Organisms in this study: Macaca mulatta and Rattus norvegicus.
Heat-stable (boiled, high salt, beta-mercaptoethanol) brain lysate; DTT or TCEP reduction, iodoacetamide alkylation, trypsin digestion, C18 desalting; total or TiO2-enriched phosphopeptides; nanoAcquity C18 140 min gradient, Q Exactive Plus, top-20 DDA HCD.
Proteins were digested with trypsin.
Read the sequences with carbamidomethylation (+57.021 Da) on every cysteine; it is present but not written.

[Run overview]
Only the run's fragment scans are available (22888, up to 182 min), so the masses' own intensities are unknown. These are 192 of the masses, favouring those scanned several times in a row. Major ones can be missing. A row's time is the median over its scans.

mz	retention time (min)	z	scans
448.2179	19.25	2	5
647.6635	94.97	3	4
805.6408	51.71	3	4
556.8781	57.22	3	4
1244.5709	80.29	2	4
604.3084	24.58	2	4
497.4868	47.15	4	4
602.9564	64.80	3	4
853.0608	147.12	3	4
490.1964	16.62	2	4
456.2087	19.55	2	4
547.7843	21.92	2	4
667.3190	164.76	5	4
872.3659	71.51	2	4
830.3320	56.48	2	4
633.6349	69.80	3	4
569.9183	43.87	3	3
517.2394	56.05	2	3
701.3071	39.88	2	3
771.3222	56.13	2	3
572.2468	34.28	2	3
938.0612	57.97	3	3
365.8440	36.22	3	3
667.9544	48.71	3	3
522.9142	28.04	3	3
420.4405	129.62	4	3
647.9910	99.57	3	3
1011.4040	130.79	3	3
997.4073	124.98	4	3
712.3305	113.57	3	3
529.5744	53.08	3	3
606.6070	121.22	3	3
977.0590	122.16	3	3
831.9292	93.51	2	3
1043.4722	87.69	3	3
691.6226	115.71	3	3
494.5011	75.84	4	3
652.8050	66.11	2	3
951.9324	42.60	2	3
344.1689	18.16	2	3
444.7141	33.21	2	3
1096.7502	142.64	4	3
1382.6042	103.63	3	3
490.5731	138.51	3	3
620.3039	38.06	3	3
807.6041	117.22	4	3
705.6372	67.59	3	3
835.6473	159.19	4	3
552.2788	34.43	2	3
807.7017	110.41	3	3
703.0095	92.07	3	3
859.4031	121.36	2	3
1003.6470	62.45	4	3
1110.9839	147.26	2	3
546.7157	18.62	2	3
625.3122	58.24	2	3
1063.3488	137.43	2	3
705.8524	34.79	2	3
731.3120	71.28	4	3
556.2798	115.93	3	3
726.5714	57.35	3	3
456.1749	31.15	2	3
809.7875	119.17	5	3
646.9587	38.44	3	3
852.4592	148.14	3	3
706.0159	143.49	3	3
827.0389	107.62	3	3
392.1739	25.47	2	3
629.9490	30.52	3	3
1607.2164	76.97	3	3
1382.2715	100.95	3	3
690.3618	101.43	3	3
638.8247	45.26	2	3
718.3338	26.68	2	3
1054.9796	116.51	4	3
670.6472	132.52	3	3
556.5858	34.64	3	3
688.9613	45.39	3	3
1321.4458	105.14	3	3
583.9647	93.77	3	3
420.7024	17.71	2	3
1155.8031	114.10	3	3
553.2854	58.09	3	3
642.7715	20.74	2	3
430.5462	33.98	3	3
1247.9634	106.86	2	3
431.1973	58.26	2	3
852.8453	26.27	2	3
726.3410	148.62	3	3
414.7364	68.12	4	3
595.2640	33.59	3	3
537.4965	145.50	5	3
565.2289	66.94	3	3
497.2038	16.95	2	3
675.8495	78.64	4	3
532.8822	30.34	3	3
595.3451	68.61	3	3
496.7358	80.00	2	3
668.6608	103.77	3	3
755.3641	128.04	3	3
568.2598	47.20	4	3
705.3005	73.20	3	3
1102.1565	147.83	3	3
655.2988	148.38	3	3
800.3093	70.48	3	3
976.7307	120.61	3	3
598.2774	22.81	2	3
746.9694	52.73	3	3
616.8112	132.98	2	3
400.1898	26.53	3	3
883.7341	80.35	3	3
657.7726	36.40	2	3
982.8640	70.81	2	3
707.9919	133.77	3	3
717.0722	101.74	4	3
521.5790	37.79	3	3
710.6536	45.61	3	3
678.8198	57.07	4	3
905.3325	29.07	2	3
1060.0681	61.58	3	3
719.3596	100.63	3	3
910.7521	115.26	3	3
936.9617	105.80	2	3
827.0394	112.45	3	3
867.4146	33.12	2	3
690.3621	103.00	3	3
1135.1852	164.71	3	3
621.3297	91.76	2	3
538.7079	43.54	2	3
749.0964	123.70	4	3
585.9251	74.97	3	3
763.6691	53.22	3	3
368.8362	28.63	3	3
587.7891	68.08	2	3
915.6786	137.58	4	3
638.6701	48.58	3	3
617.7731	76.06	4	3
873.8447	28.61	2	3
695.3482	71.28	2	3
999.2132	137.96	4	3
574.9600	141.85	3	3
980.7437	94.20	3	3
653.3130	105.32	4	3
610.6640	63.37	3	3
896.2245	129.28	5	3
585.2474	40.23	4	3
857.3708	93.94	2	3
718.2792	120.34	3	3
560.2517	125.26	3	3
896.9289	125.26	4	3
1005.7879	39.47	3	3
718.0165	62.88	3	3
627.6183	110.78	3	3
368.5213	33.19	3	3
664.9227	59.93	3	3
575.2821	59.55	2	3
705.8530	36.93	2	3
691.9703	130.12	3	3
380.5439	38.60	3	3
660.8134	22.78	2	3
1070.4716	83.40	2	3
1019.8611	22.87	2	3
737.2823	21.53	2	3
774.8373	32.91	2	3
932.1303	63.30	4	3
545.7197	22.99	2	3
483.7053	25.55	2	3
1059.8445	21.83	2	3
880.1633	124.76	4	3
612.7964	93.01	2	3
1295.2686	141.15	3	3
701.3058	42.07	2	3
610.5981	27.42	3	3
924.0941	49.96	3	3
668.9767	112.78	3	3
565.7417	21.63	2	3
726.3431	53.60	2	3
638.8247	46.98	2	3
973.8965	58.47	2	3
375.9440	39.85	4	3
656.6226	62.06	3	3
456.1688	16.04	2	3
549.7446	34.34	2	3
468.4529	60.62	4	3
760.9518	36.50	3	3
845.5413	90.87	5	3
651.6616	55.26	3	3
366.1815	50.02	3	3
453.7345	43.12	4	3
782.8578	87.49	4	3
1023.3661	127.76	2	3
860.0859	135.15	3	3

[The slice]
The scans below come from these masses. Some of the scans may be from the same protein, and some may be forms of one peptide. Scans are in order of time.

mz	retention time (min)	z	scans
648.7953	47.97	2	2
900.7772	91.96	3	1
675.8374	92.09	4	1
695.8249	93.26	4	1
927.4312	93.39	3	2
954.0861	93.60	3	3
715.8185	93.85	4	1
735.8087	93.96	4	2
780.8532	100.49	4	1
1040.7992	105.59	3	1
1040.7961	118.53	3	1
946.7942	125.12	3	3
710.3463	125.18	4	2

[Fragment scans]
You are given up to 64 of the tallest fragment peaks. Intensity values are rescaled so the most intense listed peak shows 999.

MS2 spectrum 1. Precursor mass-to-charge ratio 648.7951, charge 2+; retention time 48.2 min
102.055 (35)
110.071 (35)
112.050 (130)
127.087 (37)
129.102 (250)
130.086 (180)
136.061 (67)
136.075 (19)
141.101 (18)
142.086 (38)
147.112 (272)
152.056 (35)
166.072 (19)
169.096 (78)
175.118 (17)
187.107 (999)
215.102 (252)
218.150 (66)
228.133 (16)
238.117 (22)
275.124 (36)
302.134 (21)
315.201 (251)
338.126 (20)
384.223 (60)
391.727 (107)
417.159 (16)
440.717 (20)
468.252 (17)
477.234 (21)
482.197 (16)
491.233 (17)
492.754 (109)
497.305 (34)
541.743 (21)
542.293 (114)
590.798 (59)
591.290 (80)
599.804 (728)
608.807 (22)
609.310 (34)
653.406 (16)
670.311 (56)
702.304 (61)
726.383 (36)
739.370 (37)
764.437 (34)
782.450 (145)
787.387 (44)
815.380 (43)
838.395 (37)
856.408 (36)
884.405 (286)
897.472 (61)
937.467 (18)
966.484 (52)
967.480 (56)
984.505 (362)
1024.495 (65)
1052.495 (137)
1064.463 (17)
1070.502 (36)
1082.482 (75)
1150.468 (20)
Peak identities: 147.112 [y1] | 218.150 [y2] | 315.201 [y3] | 482.197 [y4] | 440.717 [y7 2+] | 1082.482 [y9] | 541.743 [y9 2+] | 215.102 [b2] | 302.134 [b3] | 417.159 [b4] | 702.304 [b6] | 815.380 [b7] | 1150.468 [b10] | 129.102 [y1-H2O] | 130.086 [y1-NH3] | 384.223 [y4-H3PO4] | 497.305 [y5-H3PO4] | 653.406 [y6-H3PO4] | 782.450 [y7-H3PO4] | 391.727 [y7-H3PO4 2+] | 897.472 [y8-H3PO4] | 984.505 [y9-H3PO4] | 1064.463 [y9-H2O] | 492.754 [y9-H3PO4 2+] | 542.293 [y10-H3PO4 2+] | 884.405 [b8-H3PO4] | 491.233 [b9-H3PO4 2+] | 1052.495 [b10-H3PO4] | 187.107 [a2] | 787.387 [a7] | 599.804 [precursor-H3PO4 2+] | 141.101 [int PA-CO] | 169.096 [int PA] | 102.055 [immonium E]
Sequence: DVSDERLS[Phospho]PAK
Confidence in the match: high, 99%
Other candidates: n/a
From: Microtubule-associated protein 1B (Map1b, P15205, Rattus norvegicus)

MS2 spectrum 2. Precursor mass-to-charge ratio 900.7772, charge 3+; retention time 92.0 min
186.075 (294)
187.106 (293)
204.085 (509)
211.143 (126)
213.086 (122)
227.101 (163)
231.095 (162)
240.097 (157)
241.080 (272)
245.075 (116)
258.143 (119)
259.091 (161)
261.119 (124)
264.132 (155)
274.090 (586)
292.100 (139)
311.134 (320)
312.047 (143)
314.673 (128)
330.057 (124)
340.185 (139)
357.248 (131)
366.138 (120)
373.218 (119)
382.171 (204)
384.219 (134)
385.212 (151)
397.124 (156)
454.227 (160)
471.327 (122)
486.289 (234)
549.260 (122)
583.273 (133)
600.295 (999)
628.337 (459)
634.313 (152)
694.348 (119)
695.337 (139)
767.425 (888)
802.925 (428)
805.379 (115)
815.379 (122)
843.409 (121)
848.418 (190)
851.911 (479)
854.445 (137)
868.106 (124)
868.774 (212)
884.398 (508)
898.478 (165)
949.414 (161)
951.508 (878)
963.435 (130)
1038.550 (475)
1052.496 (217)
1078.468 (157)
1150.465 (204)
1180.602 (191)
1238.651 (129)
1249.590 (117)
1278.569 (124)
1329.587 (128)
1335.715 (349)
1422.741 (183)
Peak identities: 486.289 [y4] | 767.425 [y7] | 384.219 [y7 2+] | 854.445 [y8] | 951.508 [y9] | 1038.550 [y10] | 1238.651 [y12] | 1335.715 [y13] | 1422.741 [y14] | 815.379 [b7] | 1150.465 [b10] | 1278.569 [b11] | 258.143 [y2-H2O] | 802.925 [y16-NH3 2+] | 884.398 [b8-H3PO4] | 1052.496 [b10-H3PO4] | 1180.602 [b11-H3PO4] | 634.313 [b12-H3PO4 2+] | 187.106 [a2] | 868.106 [precursor-H3PO4 3+] | 340.185 [int PIE]
Sequence: DVSDERLS[Phospho]PAKSPSLSPSPPSPIEK
Confidence in the match: medium, 80%
Other candidates: DVS[Phospho]DERLSPAKSPSLSPSPPSPIEK - very low, 5%
From: Microtubule-associated protein 1B (Map1b, P15205, Rattus norvegicus)

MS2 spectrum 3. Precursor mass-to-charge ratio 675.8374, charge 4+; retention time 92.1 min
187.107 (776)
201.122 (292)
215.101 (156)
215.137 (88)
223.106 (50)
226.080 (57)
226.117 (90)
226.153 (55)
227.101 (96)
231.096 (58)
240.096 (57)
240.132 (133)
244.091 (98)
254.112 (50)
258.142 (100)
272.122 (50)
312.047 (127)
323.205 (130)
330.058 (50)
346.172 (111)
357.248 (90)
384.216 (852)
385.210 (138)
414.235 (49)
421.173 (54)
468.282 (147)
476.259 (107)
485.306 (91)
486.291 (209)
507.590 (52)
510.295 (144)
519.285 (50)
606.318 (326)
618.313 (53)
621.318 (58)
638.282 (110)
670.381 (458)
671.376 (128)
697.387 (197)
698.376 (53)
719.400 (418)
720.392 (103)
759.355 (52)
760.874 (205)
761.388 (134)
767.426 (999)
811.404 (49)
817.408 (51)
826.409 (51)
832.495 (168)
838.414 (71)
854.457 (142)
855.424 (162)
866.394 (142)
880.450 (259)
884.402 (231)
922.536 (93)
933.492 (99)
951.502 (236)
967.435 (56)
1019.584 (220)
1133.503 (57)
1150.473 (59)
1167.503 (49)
Peak identities: 486.291 [y4] | 767.426 [y7] | 384.216 [y7 2+] | 854.457 [y8] | 951.502 [y9] | 476.259 [y9 2+] | 215.101 [b2] | 1150.473 [b10] | 967.435 [b18 2+] | 258.142 [y2-H2O] | 468.282 [y4-H2O] | 933.492 [y9-H2O] | 884.402 [b8-H3PO4] | 826.409 [b16-H3PO4 2+] | 866.394 [b16-H2O 2+] | 187.107 [a2] | 201.122 [int SL] | 254.112 [int SPS-H2O] | 272.122 [int SPS] | 621.318 [int PPSPIE]
Sequence: DVSDERLS[Phospho]PAKSPSLSPSPPSPIEK
Confidence in the match: medium, 75%
Other candidates: DVS[Phospho]DERLSPAKSPSLSPSPPSPIEK - very low, 10%
From: Microtubule-associated protein 1B (Map1b, P15205, Rattus norvegicus)

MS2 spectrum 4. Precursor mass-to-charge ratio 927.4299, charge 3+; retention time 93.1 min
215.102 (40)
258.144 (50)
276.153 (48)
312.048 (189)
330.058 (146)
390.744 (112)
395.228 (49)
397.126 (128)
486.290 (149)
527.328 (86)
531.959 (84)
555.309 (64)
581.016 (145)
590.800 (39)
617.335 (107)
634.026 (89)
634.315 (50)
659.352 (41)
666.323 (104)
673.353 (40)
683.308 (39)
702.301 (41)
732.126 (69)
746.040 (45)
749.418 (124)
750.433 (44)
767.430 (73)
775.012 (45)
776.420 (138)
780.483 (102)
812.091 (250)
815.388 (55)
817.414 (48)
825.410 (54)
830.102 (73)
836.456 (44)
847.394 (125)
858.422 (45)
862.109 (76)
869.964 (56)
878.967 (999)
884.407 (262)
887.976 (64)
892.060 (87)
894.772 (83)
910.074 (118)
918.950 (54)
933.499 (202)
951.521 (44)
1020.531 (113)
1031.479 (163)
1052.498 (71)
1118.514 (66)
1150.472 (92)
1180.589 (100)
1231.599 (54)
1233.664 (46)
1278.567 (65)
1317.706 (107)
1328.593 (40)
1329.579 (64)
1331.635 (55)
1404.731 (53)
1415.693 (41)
Against scan 1, the neutral mass is about 1483.69 Da heavier. Shared peaks include scan 1's b2, b6, b7 and b10.
Peak identities: 276.153 [y2] | 486.290 [y4] | 847.394 [y7] | 1031.479 [y9] | 1118.514 [y10] | 1231.599 [y11] | 1415.693 [y13] | 215.102 [b2] | 702.301 [b6] | 815.388 [b7] | 1150.472 [b10] | 1278.567 [b11] | 683.308 [b12 2+] | 258.144 [y2-H2O] | 555.309 [y5-H3PO4] | 749.418 [y7-H3PO4] | 836.456 [y8-H3PO4] | 933.499 [y9-H3PO4] | 1020.531 [y10-H3PO4] | 1317.706 [y13-H3PO4] | 659.352 [y13-H3PO4 2+] | 1404.731 [y14-H3PO4] | 884.407 [b8-H3PO4] | 1052.498 [b10-H3PO4] | 1180.589 [b11-H3PO4] | 590.800 [b11-H3PO4 2+] | 634.315 [b12-H3PO4 2+] | 894.772 [precursor-H3PO4 3+]
Sequence: DVSDERLS[Phospho]PAKSPSLSPSPPS[Phospho]PIEK
Confidence in the match: fairly high, 95%
Other candidates: n/a
From: Microtubule-associated protein 1B (Map1b, P15205, Rattus norvegicus)

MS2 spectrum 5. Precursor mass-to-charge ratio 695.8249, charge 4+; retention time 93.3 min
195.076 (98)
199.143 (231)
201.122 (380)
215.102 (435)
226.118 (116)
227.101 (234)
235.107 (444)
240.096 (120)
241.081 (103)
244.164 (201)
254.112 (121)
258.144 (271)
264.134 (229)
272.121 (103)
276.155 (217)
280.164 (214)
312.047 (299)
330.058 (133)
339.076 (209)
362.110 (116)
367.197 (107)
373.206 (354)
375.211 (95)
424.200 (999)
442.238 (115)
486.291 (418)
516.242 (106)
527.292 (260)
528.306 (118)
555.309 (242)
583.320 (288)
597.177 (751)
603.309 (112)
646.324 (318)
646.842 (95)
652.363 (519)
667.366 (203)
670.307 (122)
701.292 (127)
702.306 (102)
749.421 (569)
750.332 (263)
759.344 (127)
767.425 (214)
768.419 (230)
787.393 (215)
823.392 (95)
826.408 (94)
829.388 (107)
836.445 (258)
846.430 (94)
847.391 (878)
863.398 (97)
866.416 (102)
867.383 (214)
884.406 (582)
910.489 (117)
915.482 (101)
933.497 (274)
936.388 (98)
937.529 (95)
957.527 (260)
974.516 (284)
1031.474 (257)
The same neutral mass as scan 4, in a different charge state and at about the same time. The peaks in common include scan 4's b2, b6, y2, y4, y7 and y9.
Peak identities: 276.155 [y2] | 486.291 [y4] | 750.332 [y6] | 847.391 [y7] | 424.200 [y7 2+] | 1031.474 [y9] | 516.242 [y9 2+] | 215.102 [b2] | 702.306 [b6] | 258.144 [y2-H2O] | 555.309 [y5-H3PO4] | 652.363 [y6-H3PO4] | 749.421 [y7-H3PO4] | 829.388 [y7-H2O] | 375.211 [y7-H3PO4 2+] | 836.445 [y8-H3PO4] | 933.497 [y9-H3PO4] | 884.406 [b8-H3PO4] | 826.408 [b16-H3PO4 2+] | 201.122 [int SL] | 254.112 [int SPS-H2O] | 272.121 [int SPS] | 362.110 [int PPS[Phospho]] | 701.292 [int PPS[Phospho]PIE]
Sequence: DVSDERLS[Phospho]PAKSPSLSPSPPS[Phospho]PIEK
Confidence in the match: medium, 75%
Other candidates: DVSDERLSPAKS[Phospho]PSLSPSPPS[Phospho]PIEK - very low, 5%; DVSDERLSPAKSPSLS[Phospho]PSPPS[Phospho]PIEK - very low, 5%
From: Microtubule-associated protein 1B (Map1b, P15205, Rattus norvegicus)

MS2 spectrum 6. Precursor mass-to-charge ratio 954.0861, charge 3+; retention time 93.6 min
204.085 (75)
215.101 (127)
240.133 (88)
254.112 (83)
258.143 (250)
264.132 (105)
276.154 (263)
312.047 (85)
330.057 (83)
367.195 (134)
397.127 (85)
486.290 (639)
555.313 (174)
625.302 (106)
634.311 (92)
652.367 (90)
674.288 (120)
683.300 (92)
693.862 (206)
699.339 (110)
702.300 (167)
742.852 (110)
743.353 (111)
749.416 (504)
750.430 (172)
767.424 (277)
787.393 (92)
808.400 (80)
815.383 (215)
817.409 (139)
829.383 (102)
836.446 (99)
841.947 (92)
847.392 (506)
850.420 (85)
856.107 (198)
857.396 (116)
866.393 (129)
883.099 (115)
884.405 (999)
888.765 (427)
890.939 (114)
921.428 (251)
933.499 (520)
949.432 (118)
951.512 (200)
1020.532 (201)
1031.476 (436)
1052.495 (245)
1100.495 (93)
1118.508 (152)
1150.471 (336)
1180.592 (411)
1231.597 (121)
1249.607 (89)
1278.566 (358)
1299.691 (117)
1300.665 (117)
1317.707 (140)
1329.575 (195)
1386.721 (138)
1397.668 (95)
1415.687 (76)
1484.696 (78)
Relative to scan 4, the neutral mass is about 79.97 Da heavier. Shared peaks include that scan's b11, b12 2+, y2, y4, y7, y9, y10 and y11.
Peak identities: 276.154 [y2] | 486.290 [y4] | 847.392 [y7] | 1031.476 [y9] | 1118.508 [y10] | 1231.597 [y11] | 215.101 [b2] | 702.300 [b6] | 815.383 [b7] | 1150.471 [b10] | 1278.566 [b11] | 683.300 [b12 2+] | 258.143 [y2-H2O] | 555.313 [y5-H3PO4] | 652.367 [y6-H3PO4] | 749.416 [y7-H3PO4] | 829.383 [y7-H2O] | 836.446 [y8-H3PO4] | 933.499 [y9-H3PO4] | 1020.532 [y10-H3PO4] | 1100.495 [y10-H2O] | 1397.668 [y13-H3PO4] | 699.339 [y13-H3PO4 2+] | 1484.696 [y14-H3PO4] | 742.852 [y14-H3PO4 2+] | 890.939 [y17-H3PO4 2+] | 884.405 [b8-H3PO4] | 1052.495 [b10-H3PO4] | 1180.592 [b11-H3PO4] | 634.311 [b12-H3PO4 2+] | 866.393 [b16-H3PO4 2+] | 787.393 [a7] | 921.428 [precursor-H3PO4 3+] | 743.353 [y14-H3PO4 2+ 13C]
Sequence: DVSDERLS[Phospho]PAKSPS[Phospho]LSPSPPS[Phospho]PIEK
Confidence in the match: medium, 80%
Other candidates: DVSDERLS[Phospho]PAKS[Phospho]PSLSPSPPS[Phospho]PIEK - very low, 15%
From: Microtubule-associated protein 1B (Map1b, P15205, Rattus norvegicus)

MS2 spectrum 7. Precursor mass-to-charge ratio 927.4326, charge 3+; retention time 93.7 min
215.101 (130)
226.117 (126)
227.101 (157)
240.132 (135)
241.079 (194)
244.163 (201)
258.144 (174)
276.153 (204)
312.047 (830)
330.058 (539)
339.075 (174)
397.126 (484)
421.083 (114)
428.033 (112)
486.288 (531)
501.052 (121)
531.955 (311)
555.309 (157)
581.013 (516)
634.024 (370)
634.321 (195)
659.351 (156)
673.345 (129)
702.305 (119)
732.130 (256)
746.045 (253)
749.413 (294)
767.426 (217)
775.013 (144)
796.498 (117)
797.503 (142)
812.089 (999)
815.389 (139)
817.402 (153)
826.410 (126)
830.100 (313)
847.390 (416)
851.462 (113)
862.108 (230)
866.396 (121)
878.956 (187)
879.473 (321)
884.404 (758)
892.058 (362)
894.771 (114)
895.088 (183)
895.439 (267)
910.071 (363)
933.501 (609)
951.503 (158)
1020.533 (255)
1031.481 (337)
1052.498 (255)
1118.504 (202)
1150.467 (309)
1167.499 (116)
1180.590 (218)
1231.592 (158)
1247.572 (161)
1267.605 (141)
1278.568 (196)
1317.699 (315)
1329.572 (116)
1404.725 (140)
The same precursor as scan 4. Shared peaks include scan 4's b10, b11, y2, y4, y7, y9, y10 and y11.
Peak identities: 276.153 [y2] | 486.288 [y4] | 847.390 [y7] | 1031.481 [y9] | 1118.504 [y10] | 1231.592 [y11] | 215.101 [b2] | 702.305 [b6] | 815.389 [b7] | 1150.467 [b10] | 1278.568 [b11] | 258.144 [y2-H2O] | 555.309 [y5-H3PO4] | 749.413 [y7-H3PO4] | 933.501 [y9-H3PO4] | 1020.533 [y10-H3PO4] | 1317.699 [y13-H3PO4] | 659.351 [y13-H3PO4 2+] | 1404.725 [y14-H3PO4] | 884.404 [b8-H3PO4] | 1052.498 [b10-H3PO4] | 1180.590 [b11-H3PO4] | 1267.605 [b12-H3PO4] | 634.321 [b12-H3PO4 2+] | 826.410 [b16-H3PO4 2+] | 866.396 [b16-H2O 2+] | 894.771 [precursor-H3PO4 3+]
Sequence: DVSDERLS[Phospho]PAKSPSLSPSPPS[Phospho]PIEK
Confidence in the match: fairly high, 90%
Other candidates: DVSDERLS[Phospho]PAKSPSLSPS[Phospho]PPSPIEK - very low, 5%
From: Microtubule-associated protein 1B (Map1b, P15205, Rattus norvegicus)

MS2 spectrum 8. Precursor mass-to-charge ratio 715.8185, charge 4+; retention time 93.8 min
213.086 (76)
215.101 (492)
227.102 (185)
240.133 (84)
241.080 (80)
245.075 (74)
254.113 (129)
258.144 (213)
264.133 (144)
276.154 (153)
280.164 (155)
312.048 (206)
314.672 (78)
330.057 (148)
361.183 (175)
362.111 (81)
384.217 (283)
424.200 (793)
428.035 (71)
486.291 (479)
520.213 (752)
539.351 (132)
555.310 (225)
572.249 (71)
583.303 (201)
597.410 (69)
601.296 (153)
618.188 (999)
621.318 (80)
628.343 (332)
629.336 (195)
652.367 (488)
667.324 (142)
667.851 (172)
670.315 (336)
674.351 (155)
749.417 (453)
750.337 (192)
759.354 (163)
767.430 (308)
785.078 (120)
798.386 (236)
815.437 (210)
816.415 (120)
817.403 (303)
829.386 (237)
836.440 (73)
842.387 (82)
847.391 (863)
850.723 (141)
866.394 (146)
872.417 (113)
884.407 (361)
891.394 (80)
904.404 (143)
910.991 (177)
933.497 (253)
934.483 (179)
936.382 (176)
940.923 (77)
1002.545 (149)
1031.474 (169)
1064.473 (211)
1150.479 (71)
Peak identities: 276.154 [y2] | 486.291 [y4] | 750.337 [y6] | 847.391 [y7] | 424.200 [y7 2+] | 1031.474 [y9] | 215.101 [b2] | 1150.479 [b10] | 258.144 [y2-H2O] | 555.310 [y5-H3PO4] | 652.367 [y6-H3PO4] | 749.417 [y7-H3PO4] | 829.386 [y7-H2O] | 836.440 [y8-H3PO4] | 933.497 [y9-H3PO4] | 884.407 [b8-H3PO4] | 866.394 [b16-H3PO4 2+] | 362.111 [int PPS[Phospho]]
Sequence: DVSDERLS[Phospho]PAKSPSLS[Phospho]PSPPS[Phospho]PIEK
Confidence in the match: very low, 35%
Other candidates: DVSDERLS[Phospho]PAKS[Phospho]PSLSPSPPS[Phospho]PIEK - very low, 30%; DVSDERLS[Phospho]PAKSPS[Phospho]LSPSPPS[Phospho]PIEK - very low, 15%
From: Microtubule-associated protein 1B (Map1b, P15205, Rattus norvegicus), if the peptide is right

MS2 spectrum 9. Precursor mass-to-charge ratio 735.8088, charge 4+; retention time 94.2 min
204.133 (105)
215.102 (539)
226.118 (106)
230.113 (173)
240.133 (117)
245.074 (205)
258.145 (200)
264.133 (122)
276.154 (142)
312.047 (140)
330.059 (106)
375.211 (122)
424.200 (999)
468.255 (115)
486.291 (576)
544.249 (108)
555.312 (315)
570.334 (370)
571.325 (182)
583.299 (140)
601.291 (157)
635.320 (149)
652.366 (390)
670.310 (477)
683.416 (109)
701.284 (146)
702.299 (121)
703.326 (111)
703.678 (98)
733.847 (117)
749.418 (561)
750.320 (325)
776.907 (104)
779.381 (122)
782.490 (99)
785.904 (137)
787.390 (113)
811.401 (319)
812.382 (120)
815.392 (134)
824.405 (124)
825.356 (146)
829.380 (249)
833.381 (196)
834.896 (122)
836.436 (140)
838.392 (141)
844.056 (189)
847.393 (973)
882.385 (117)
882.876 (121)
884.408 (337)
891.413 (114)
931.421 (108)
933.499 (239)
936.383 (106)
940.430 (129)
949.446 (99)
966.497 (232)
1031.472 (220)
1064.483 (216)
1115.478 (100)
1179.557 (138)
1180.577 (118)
Relative to scan 7, this peptide measures about 159.93 Da heavier. The peaks in common include that scan's b2, b6, b7, y2, y4, y7 and y9.
Peak identities: 276.154 [y2] | 486.291 [y4] | 847.393 [y7] | 424.200 [y7 2+] | 1031.472 [y9] | 215.102 [b2] | 702.299 [b6] | 815.392 [b7] | 258.145 [y2-H2O] | 555.312 [y5-H3PO4] | 652.366 [y6-H3PO4] | 749.418 [y7-H3PO4] | 829.380 [y7-H2O] | 375.211 [y7-H3PO4 2+] | 933.499 [y9-H3PO4] | 884.408 [b8-H3PO4] | 787.390 [a7] | 245.074 [int DE] | 701.284 [int PPS[Phospho]PIE]
Sequence: DVSDERLS[Phospho]PAKS[Phospho]PSLS[Phospho]PSPPS[Phospho]PIEK
Confidence in the match: low, 60%
Other candidates: DVSDERLS[Phospho]PAKS[Phospho]PS[Phospho]LSPSPPS[Phospho]PIEK - very low, 20%; DVSDERLS[Phospho]PAKSPS[Phospho]LS[Phospho]PSPPS[Phospho]PIEK - very low, 15%
From: Microtubule-associated protein 1B (Map1b, P15205, Rattus norvegicus)

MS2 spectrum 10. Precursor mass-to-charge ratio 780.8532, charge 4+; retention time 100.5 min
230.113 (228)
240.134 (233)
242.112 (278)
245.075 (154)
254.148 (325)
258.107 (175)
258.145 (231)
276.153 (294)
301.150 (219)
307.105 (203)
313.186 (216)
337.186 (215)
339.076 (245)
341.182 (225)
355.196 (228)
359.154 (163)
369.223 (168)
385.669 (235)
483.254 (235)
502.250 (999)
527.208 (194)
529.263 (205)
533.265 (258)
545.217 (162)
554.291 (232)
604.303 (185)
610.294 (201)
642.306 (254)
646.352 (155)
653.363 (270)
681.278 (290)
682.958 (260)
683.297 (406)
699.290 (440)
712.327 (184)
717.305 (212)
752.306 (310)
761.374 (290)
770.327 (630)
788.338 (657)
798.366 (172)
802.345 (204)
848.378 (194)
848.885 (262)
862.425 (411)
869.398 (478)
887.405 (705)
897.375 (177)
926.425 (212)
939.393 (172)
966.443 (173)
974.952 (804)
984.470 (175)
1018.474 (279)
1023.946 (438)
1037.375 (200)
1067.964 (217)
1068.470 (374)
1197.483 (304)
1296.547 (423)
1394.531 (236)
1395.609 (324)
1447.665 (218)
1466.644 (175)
Peak identities: 276.153 [y2] | 502.250 [y4] | 1037.375 [y8] | 1394.531 [y11] | 897.375 [y15 2+] | 1023.946 [y18 2+] | 682.958 [y18 3+] | 230.113 [b3] | 359.154 [b4] | 545.217 [b6] | 717.305 [b8] | 788.338 [b9] | 887.405 [b10] | 258.145 [y2-H2O] | 642.306 [y6-H3PO4] | 802.345 [y7-H3PO4] | 939.393 [y8-H3PO4] | 1197.483 [y10-H3PO4] | 1296.547 [y11-H3PO4] | 1395.609 [y12-H3PO4] | 1466.644 [y13-H3PO4] | 848.378 [y15-H3PO4 2+] | 926.425 [y17-H3PO4 2+] | 974.952 [y18-H3PO4 2+] | 1018.474 [y19-H3PO4 2+] | 527.208 [b6-H2O] | 699.290 [b8-H2O] | 770.327 [b9-H2O] | 869.398 [b10-H2O] | 242.112 [int SPG] | 254.148 [int PGV] | 258.107 [int AEG] | 301.150 [int TQA] | 341.182 [int VSPG] | 355.196 [int PGVT] | 483.254 [int PGVTQ] | 554.291 [int PGVTQA] | 683.297 [y18 3+ 13C] | 848.885 [y15-H3PO4 2+ 13C]
Sequence: ASAEGEATAVVSPGVTQAVVEEHCAS[Phospho]PEEK isolated at M+1
Confidence in the match: high, 99%
Other candidates: n/a
From: Microtubule-associated protein 1B (Map1b, P15205, Rattus norvegicus)

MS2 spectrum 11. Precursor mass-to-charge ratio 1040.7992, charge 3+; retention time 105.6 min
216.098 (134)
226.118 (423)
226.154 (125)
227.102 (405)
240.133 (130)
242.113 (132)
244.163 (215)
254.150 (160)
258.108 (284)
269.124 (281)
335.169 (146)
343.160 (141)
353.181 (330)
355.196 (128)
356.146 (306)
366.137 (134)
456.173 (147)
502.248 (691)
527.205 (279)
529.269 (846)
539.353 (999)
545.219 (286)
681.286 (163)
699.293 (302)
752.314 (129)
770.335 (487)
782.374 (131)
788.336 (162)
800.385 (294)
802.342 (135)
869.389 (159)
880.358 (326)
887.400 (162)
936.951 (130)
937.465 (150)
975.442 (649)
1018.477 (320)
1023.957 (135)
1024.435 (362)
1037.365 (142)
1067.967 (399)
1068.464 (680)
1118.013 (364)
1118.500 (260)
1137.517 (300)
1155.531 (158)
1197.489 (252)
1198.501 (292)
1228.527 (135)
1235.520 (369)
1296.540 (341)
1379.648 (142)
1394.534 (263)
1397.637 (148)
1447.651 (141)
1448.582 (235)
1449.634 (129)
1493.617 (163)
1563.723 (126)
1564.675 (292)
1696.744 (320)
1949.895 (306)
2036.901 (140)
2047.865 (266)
Peak identities: 502.248 [y4] | 1037.365 [y8] | 1394.534 [y11] | 1493.617 [y12] | 2047.865 [y18] | 1024.435 [y18 2+] | 1067.967 [y19 2+] | 545.219 [b6] | 788.336 [b9] | 887.400 [b10] | 802.342 [y7-H3PO4] | 1197.489 [y10-H3PO4] | 1296.540 [y11-H3PO4] | 1696.744 [y15-H3PO4] | 1949.895 [y18-H3PO4] | 975.442 [y18-H3PO4 2+] | 2036.901 [y19-H3PO4] | 1118.013 [y21-H3PO4 2+] | 527.205 [b6-H2O] | 699.293 [b8-H2O] | 770.335 [b9-H2O] | 869.389 [b10-H2O] | 242.113 [int SPG] | 254.150 [int PGV] | 258.108 [int AEG] | 355.196 [int PGVT] | 356.146 [int PEE] | 1068.464 [y19 2+ 13C] | 1198.501 [y10-H3PO4 13C]
Sequence: ASAEGEATAVVSPGVTQ[Deamidated]AVVEEHCAS[Phospho]PEEK
Confidence in the match: fairly high, 90%
Other candidates: n/a
From: Microtubule-associated protein 1B (Map1b, P15205, Rattus norvegicus)

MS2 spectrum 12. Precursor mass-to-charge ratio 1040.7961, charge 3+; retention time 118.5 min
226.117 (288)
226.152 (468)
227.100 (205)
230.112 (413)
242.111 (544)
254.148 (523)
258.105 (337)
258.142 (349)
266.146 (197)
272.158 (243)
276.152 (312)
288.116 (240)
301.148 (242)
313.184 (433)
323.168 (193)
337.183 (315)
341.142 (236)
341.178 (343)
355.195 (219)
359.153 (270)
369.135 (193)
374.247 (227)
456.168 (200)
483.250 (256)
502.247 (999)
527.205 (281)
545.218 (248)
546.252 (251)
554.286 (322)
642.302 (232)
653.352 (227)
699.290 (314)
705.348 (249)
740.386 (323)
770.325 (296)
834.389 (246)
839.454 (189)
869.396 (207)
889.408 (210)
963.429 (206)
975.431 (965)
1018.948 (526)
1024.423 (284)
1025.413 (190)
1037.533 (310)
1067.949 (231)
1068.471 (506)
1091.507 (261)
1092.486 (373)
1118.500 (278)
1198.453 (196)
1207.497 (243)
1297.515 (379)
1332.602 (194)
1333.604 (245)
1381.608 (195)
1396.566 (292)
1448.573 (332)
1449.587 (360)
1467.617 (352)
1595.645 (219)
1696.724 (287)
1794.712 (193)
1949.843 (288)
The same precursor as scan 11, but 13 min later. Shared peaks include scan 11's b6, y4, y18 2+ and y19 2+.
Peak identities: 276.152 [y2] | 502.247 [y4] | 1794.712 [y15] | 1024.423 [y18 2+] | 1067.949 [y19 2+] | 1381.608 [y26 2+] | 230.112 [b3] | 359.153 [b4] | 545.218 [b6] | 258.142 [y2-H2O] | 642.302 [y6-H3PO4] | 1696.724 [y15-H3PO4] | 1949.843 [y18-H3PO4] | 975.431 [y18-H3PO4 2+] | 1018.948 [y19-H3PO4 2+] | 1068.471 [y20-H3PO4 2+] | 1332.602 [y26-H3PO4 2+] | 341.142 [b4-H2O] | 527.205 [b6-H2O] | 699.290 [b8-H2O] | 770.325 [b9-H2O] | 869.396 [b10-H2O] | 242.111 [int SPG] | 254.148 [int PGV] | 258.105 [int AEG] | 272.158 [int TAV] | 288.116 [int SAE] | 341.178 [int VSPG] | 355.195 [int PGVT]
Sequence: ASAEGEATAVVSPGVTQ[Deamidated]AVVEEHCAS[Phospho]PEEK
Confidence in the match: fairly high, 90%
Other candidates: n/a
From: Microtubule-associated protein 1B (Map1b, P15205, Rattus norvegicus)

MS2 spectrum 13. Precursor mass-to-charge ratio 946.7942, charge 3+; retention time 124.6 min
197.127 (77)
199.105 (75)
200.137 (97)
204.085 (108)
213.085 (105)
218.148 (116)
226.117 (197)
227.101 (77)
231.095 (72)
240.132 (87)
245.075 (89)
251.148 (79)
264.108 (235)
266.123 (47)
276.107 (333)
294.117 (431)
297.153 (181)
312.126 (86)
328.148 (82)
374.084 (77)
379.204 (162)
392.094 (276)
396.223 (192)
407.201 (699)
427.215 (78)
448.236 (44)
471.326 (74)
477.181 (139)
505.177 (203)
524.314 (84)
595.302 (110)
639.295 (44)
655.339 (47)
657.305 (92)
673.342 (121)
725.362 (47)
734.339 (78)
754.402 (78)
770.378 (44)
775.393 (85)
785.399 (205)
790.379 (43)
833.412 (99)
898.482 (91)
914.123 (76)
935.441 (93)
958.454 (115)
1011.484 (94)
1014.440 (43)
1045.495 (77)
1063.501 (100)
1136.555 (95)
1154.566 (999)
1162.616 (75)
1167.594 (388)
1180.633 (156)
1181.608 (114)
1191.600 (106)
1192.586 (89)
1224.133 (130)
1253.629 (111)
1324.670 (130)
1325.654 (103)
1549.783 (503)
Peak identities: 218.148 [y2] | 448.236 [y4] | 595.302 [y5] | 958.454 [y8] | 1154.566 [y10] | 1253.629 [y11] | 1324.670 [y12] | 1549.783 [y14] | 775.393 [y14 2+] | 1167.594 [y21 2+] | 1224.133 [y22 2+] | 392.094 [b3] | 505.177 [b4] | 200.137 [y2-H2O] | 1136.555 [y10-H2O] | 294.117 [b3-H3PO4] | 374.084 [b3-H2O] | 407.201 [b4-H3PO4] | 734.339 [b7-H3PO4] | 833.412 [b8-H3PO4] | 1063.501 [b10-H3PO4] | 1191.600 [b11-H3PO4] | 477.181 [a4] | 914.123 [precursor-H3PO4 3+] | 197.127 [int VP] | 199.105 [int PT] | 213.085 [int TE-H2O] | 226.117 [int PQ] | 231.095 [int TE] | 251.148 [int HL] | 297.153 [int PQA] | 328.148 [int PTE] | 396.223 [int PQAV] | 427.215 [int PTEV] | 657.305 [int PTEVTE]
Sequence: S[Phospho]SHLPTEVTEKPQAVPVSFEFTEAK
Confidence in the match: fairly high, 85%
Other candidates: SS[Phospho]HLPTEVTEKPQAVPVSFEFTEAK - very low, 10%
From: Microtubule-associated protein 1B (Map1b, P15205, Rattus norvegicus)

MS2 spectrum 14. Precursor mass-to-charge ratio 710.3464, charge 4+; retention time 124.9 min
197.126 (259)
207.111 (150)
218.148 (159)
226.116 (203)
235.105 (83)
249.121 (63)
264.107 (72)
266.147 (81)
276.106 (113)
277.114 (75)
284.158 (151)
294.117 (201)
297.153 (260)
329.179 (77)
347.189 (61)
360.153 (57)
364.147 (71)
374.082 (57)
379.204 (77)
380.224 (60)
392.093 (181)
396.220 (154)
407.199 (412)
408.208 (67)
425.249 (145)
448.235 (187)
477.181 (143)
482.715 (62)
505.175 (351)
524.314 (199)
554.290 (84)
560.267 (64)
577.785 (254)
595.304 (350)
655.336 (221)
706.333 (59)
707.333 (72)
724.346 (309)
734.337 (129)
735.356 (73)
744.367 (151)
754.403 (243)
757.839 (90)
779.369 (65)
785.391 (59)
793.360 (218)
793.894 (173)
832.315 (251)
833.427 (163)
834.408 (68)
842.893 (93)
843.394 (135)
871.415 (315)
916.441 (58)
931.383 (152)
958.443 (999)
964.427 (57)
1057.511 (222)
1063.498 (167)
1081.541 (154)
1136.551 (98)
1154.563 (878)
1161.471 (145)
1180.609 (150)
Same neutral mass as scan 13, at another charge and at about the same time. A modification may sit on another residue here, which would move the fragments between the two sites. The peaks in common include scan 13's b3, b4, y2, y4, y5, y8 and y10.
Peak identities: 218.148 [y2] | 347.189 [y3] | 448.235 [y4] | 595.304 [y5] | 724.346 [y6] | 871.415 [y7] | 958.443 [y8] | 1057.511 [y9] | 1154.563 [y10] | 577.785 [y10 2+] | 392.093 [b3] | 505.175 [b4] | 832.315 [b7] | 931.383 [b8] | 1161.471 [b10] | 757.839 [b13 2+] | 793.360 [b14 2+] | 842.893 [b15 2+] | 329.179 [y3-H2O] | 706.333 [y6-H2O] | 1136.551 [y10-H2O] | 294.117 [b3-H3PO4] | 374.082 [b3-H2O] | 407.199 [b4-H3PO4] | 734.337 [b7-H3PO4] | 1063.498 [b10-H3PO4] | 744.367 [b14-H3PO4 2+] | 477.181 [a4] | 197.126 [int VP] | 207.111 [int SF-CO] | 226.116 [int PQ] | 235.105 [int SF] | 249.121 [int FT] | 266.147 [int PVS-H2O] | 277.114 [int FE] | 284.158 [int PVS] | 297.153 [int PQA] | 364.147 [int SFE] | 396.220 [int PQAV] | 425.249 [int KPQA] | 560.267 [int PVSFE] | 707.333 [int PVSFEF] | 843.394 [b15 2+ 13C]
Sequence: SS[Phospho]HLPTEVTEKPQAVPVSFEFTEAK
Confidence in the match: low, 60%
Other candidates: S[Phospho]SHLPTEVTEKPQAVPVSFEFTEAK - low, 40%
From: Microtubule-associated protein 1B (Map1b, P15205, Rattus norvegicus)

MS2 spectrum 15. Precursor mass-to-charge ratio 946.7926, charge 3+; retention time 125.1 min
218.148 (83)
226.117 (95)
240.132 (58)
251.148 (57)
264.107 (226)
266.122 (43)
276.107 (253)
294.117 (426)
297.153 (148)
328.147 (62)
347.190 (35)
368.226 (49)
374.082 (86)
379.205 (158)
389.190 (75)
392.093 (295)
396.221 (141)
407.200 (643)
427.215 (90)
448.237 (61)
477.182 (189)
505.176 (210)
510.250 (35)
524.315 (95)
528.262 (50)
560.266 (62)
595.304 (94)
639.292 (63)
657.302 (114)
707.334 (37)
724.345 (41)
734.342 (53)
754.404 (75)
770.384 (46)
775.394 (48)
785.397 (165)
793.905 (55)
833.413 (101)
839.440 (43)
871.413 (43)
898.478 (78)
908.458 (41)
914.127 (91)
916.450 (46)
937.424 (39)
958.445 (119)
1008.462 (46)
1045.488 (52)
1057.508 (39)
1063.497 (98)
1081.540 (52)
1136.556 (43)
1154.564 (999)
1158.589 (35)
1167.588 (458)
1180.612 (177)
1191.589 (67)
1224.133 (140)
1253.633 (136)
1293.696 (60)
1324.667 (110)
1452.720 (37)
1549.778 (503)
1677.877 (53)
Same precursor as scan 13. Shared peaks include that scan's y8, y10, y11, y12, y14, y14 2+, y21 2+ and y22 2+.
Peak identities: 218.148 [y2] | 347.190 [y3] | 448.237 [y4] | 595.304 [y5] | 724.345 [y6] | 871.413 [y7] | 958.445 [y8] | 1057.508 [y9] | 1154.564 [y10] | 1253.633 [y11] | 1324.667 [y12] | 1452.720 [y13] | 1549.778 [y14] | 775.394 [y14 2+] | 1677.877 [y15] | 839.440 [y15 2+] | 1167.588 [y21 2+] | 1224.133 [y22 2+] | 392.093 [b3] | 505.176 [b4] | 1136.556 [y10-H2O] | 1158.589 [y21-H2O 2+] | 294.117 [b3-H3PO4] | 374.082 [b3-H2O] | 407.200 [b4-H3PO4] | 734.342 [b7-H3PO4] | 833.413 [b8-H3PO4] | 1063.497 [b10-H3PO4] | 1191.589 [b11-H3PO4] | 793.905 [b15-H3PO4 2+] | 477.182 [a4] | 914.127 [precursor-H3PO4 3+] | 226.117 [int PQ] | 251.148 [int HL] | 297.153 [int PQA] | 328.147 [int PTE] | 396.221 [int PQAV] | 427.215 [int PTEV] | 528.262 [int PTEVT] | 560.266 [int PVSFE] | 657.302 [int PTEVTE] | 707.334 [int PVSFEF]
Sequence: S[Phospho]SHLPTEVTEKPQAVPVSFEFTEAK
Confidence in the match: fairly high, 90%
Other candidates: SS[Phospho]HLPTEVTEKPQAVPVSFEFTEAK - very low, 5%
From: Microtubule-associated protein 1B (Map1b, P15205, Rattus norvegicus)

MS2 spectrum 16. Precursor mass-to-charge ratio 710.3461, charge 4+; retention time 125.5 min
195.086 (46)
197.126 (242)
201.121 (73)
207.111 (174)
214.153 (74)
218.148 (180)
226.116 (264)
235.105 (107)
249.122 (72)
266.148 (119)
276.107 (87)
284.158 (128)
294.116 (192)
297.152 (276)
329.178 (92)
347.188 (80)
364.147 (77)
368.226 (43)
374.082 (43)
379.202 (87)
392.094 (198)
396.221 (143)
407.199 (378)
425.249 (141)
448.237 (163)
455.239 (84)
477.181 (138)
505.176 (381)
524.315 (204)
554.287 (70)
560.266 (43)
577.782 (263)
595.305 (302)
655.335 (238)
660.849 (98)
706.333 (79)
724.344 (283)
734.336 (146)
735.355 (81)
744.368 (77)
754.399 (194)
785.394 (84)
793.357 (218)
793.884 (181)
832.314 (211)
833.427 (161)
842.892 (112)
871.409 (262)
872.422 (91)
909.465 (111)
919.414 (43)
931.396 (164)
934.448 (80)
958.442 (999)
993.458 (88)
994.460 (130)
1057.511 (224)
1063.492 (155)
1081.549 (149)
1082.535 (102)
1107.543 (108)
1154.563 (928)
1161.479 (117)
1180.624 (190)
The same neutral mass as scan 15, in a different charge state and at about the same time. Recurring here: that scan's y3, y4, y5, y6, y7, y8, y9 and y10.
Peak identities: 218.148 [y2] | 347.188 [y3] | 448.237 [y4] | 595.305 [y5] | 724.344 [y6] | 871.409 [y7] | 958.442 [y8] | 1057.511 [y9] | 1154.563 [y10] | 577.782 [y10 2+] | 392.094 [b3] | 505.176 [b4] | 832.314 [b7] | 931.396 [b8] | 1161.479 [b10] | 793.357 [b14 2+] | 842.892 [b15 2+] | 201.121 [y2-NH3] | 329.178 [y3-H2O] | 706.333 [y6-H2O] | 294.116 [b3-H3PO4] | 374.082 [b3-H2O] | 407.199 [b4-H3PO4] | 734.336 [b7-H3PO4] | 934.448 [b9-H3PO4] | 1063.492 [b10-H3PO4] | 744.368 [b14-H3PO4 2+] | 477.181 [a4] | 197.126 [int VP] | 207.111 [int SF-CO] | 226.116 [int PQ] | 235.105 [int SF] | 249.122 [int FT] | 266.148 [int PVS-H2O] | 284.158 [int PVS] | 297.152 [int PQA] | 364.147 [int SFE] | 396.221 [int PQAV] | 425.249 [int KPQA] | 560.266 [int PVSFE]
Sequence: S[Phospho]SHLPTEVTEKPQAVPVSFEFTEAK
Confidence in the match: low, 55%
Other candidates: SS[Phospho]HLPTEVTEKPQAVPVSFEFTEAK - low, 45%
From: Microtubule-associated protein 1B (Map1b, P15205, Rattus norvegicus)

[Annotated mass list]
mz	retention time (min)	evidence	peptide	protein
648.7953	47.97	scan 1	DVSDERLS[Phospho]PAK	Map1b
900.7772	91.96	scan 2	DVSDERLS[Phospho]PAKSPSLSPSPPSPIEK (site uncertain)	Map1b
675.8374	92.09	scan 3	DVSDERLS[Phospho]PAKSPSLSPSPPSPIEK (site uncertain)	Map1b
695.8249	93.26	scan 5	DVSDERLS[Phospho]PAKSPSLSPSPPS[Phospho]PIEK (site uncertain)	Map1b
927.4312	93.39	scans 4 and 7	DVSDERLS[Phospho]PAKSPSLSPSPPS[Phospho]PIEK	Map1b
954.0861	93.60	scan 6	DVSDERLS[Phospho]PAKSPS[Phospho]LSPSPPS[Phospho]PIEK (site uncertain)	Map1b
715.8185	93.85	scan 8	DVSDERLS[Phospho]PAKSPSLS[Phospho]PSPPS[Phospho]PIEK (only a guess)	Map1b, if the peptide is right
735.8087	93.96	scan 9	DVSDERLS[Phospho]PAKS[Phospho]PSLS[Phospho]PSPPS[Phospho]PIEK (site uncertain)	Map1b
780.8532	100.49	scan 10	ASAEGEATAVVSPGVTQAVVEEHCAS[Phospho]PEEK isolated at M+1	Map1b
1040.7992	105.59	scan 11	ASAEGEATAVVSPGVTQ[Deamidated]AVVEEHCAS[Phospho]PEEK	Map1b
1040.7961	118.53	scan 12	ASAEGEATAVVSPGVTQ[Deamidated]AVVEEHCAS[Phospho]PEEK	Map1b
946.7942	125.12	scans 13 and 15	S[Phospho]SHLPTEVTEKPQAVPVSFEFTEAK (site uncertain)	Map1b
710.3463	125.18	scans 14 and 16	SS[Phospho]HLPTEVTEKPQAVPVSFEFTEAK (site uncertain)	Map1b

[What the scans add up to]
- Scans 1, 2, 3, 4, 5, 6, 7, 9, 10, 11, 12, 13, 14, 15 and 16: 4 peptides of Microtubule-associated protein 1B (Map1b, P15205, Rattus norvegicus). These scans cover residues 1237-1261, 1280-1309 and 1338-1362 of its 2461 residues. Scan 8 may belong here too.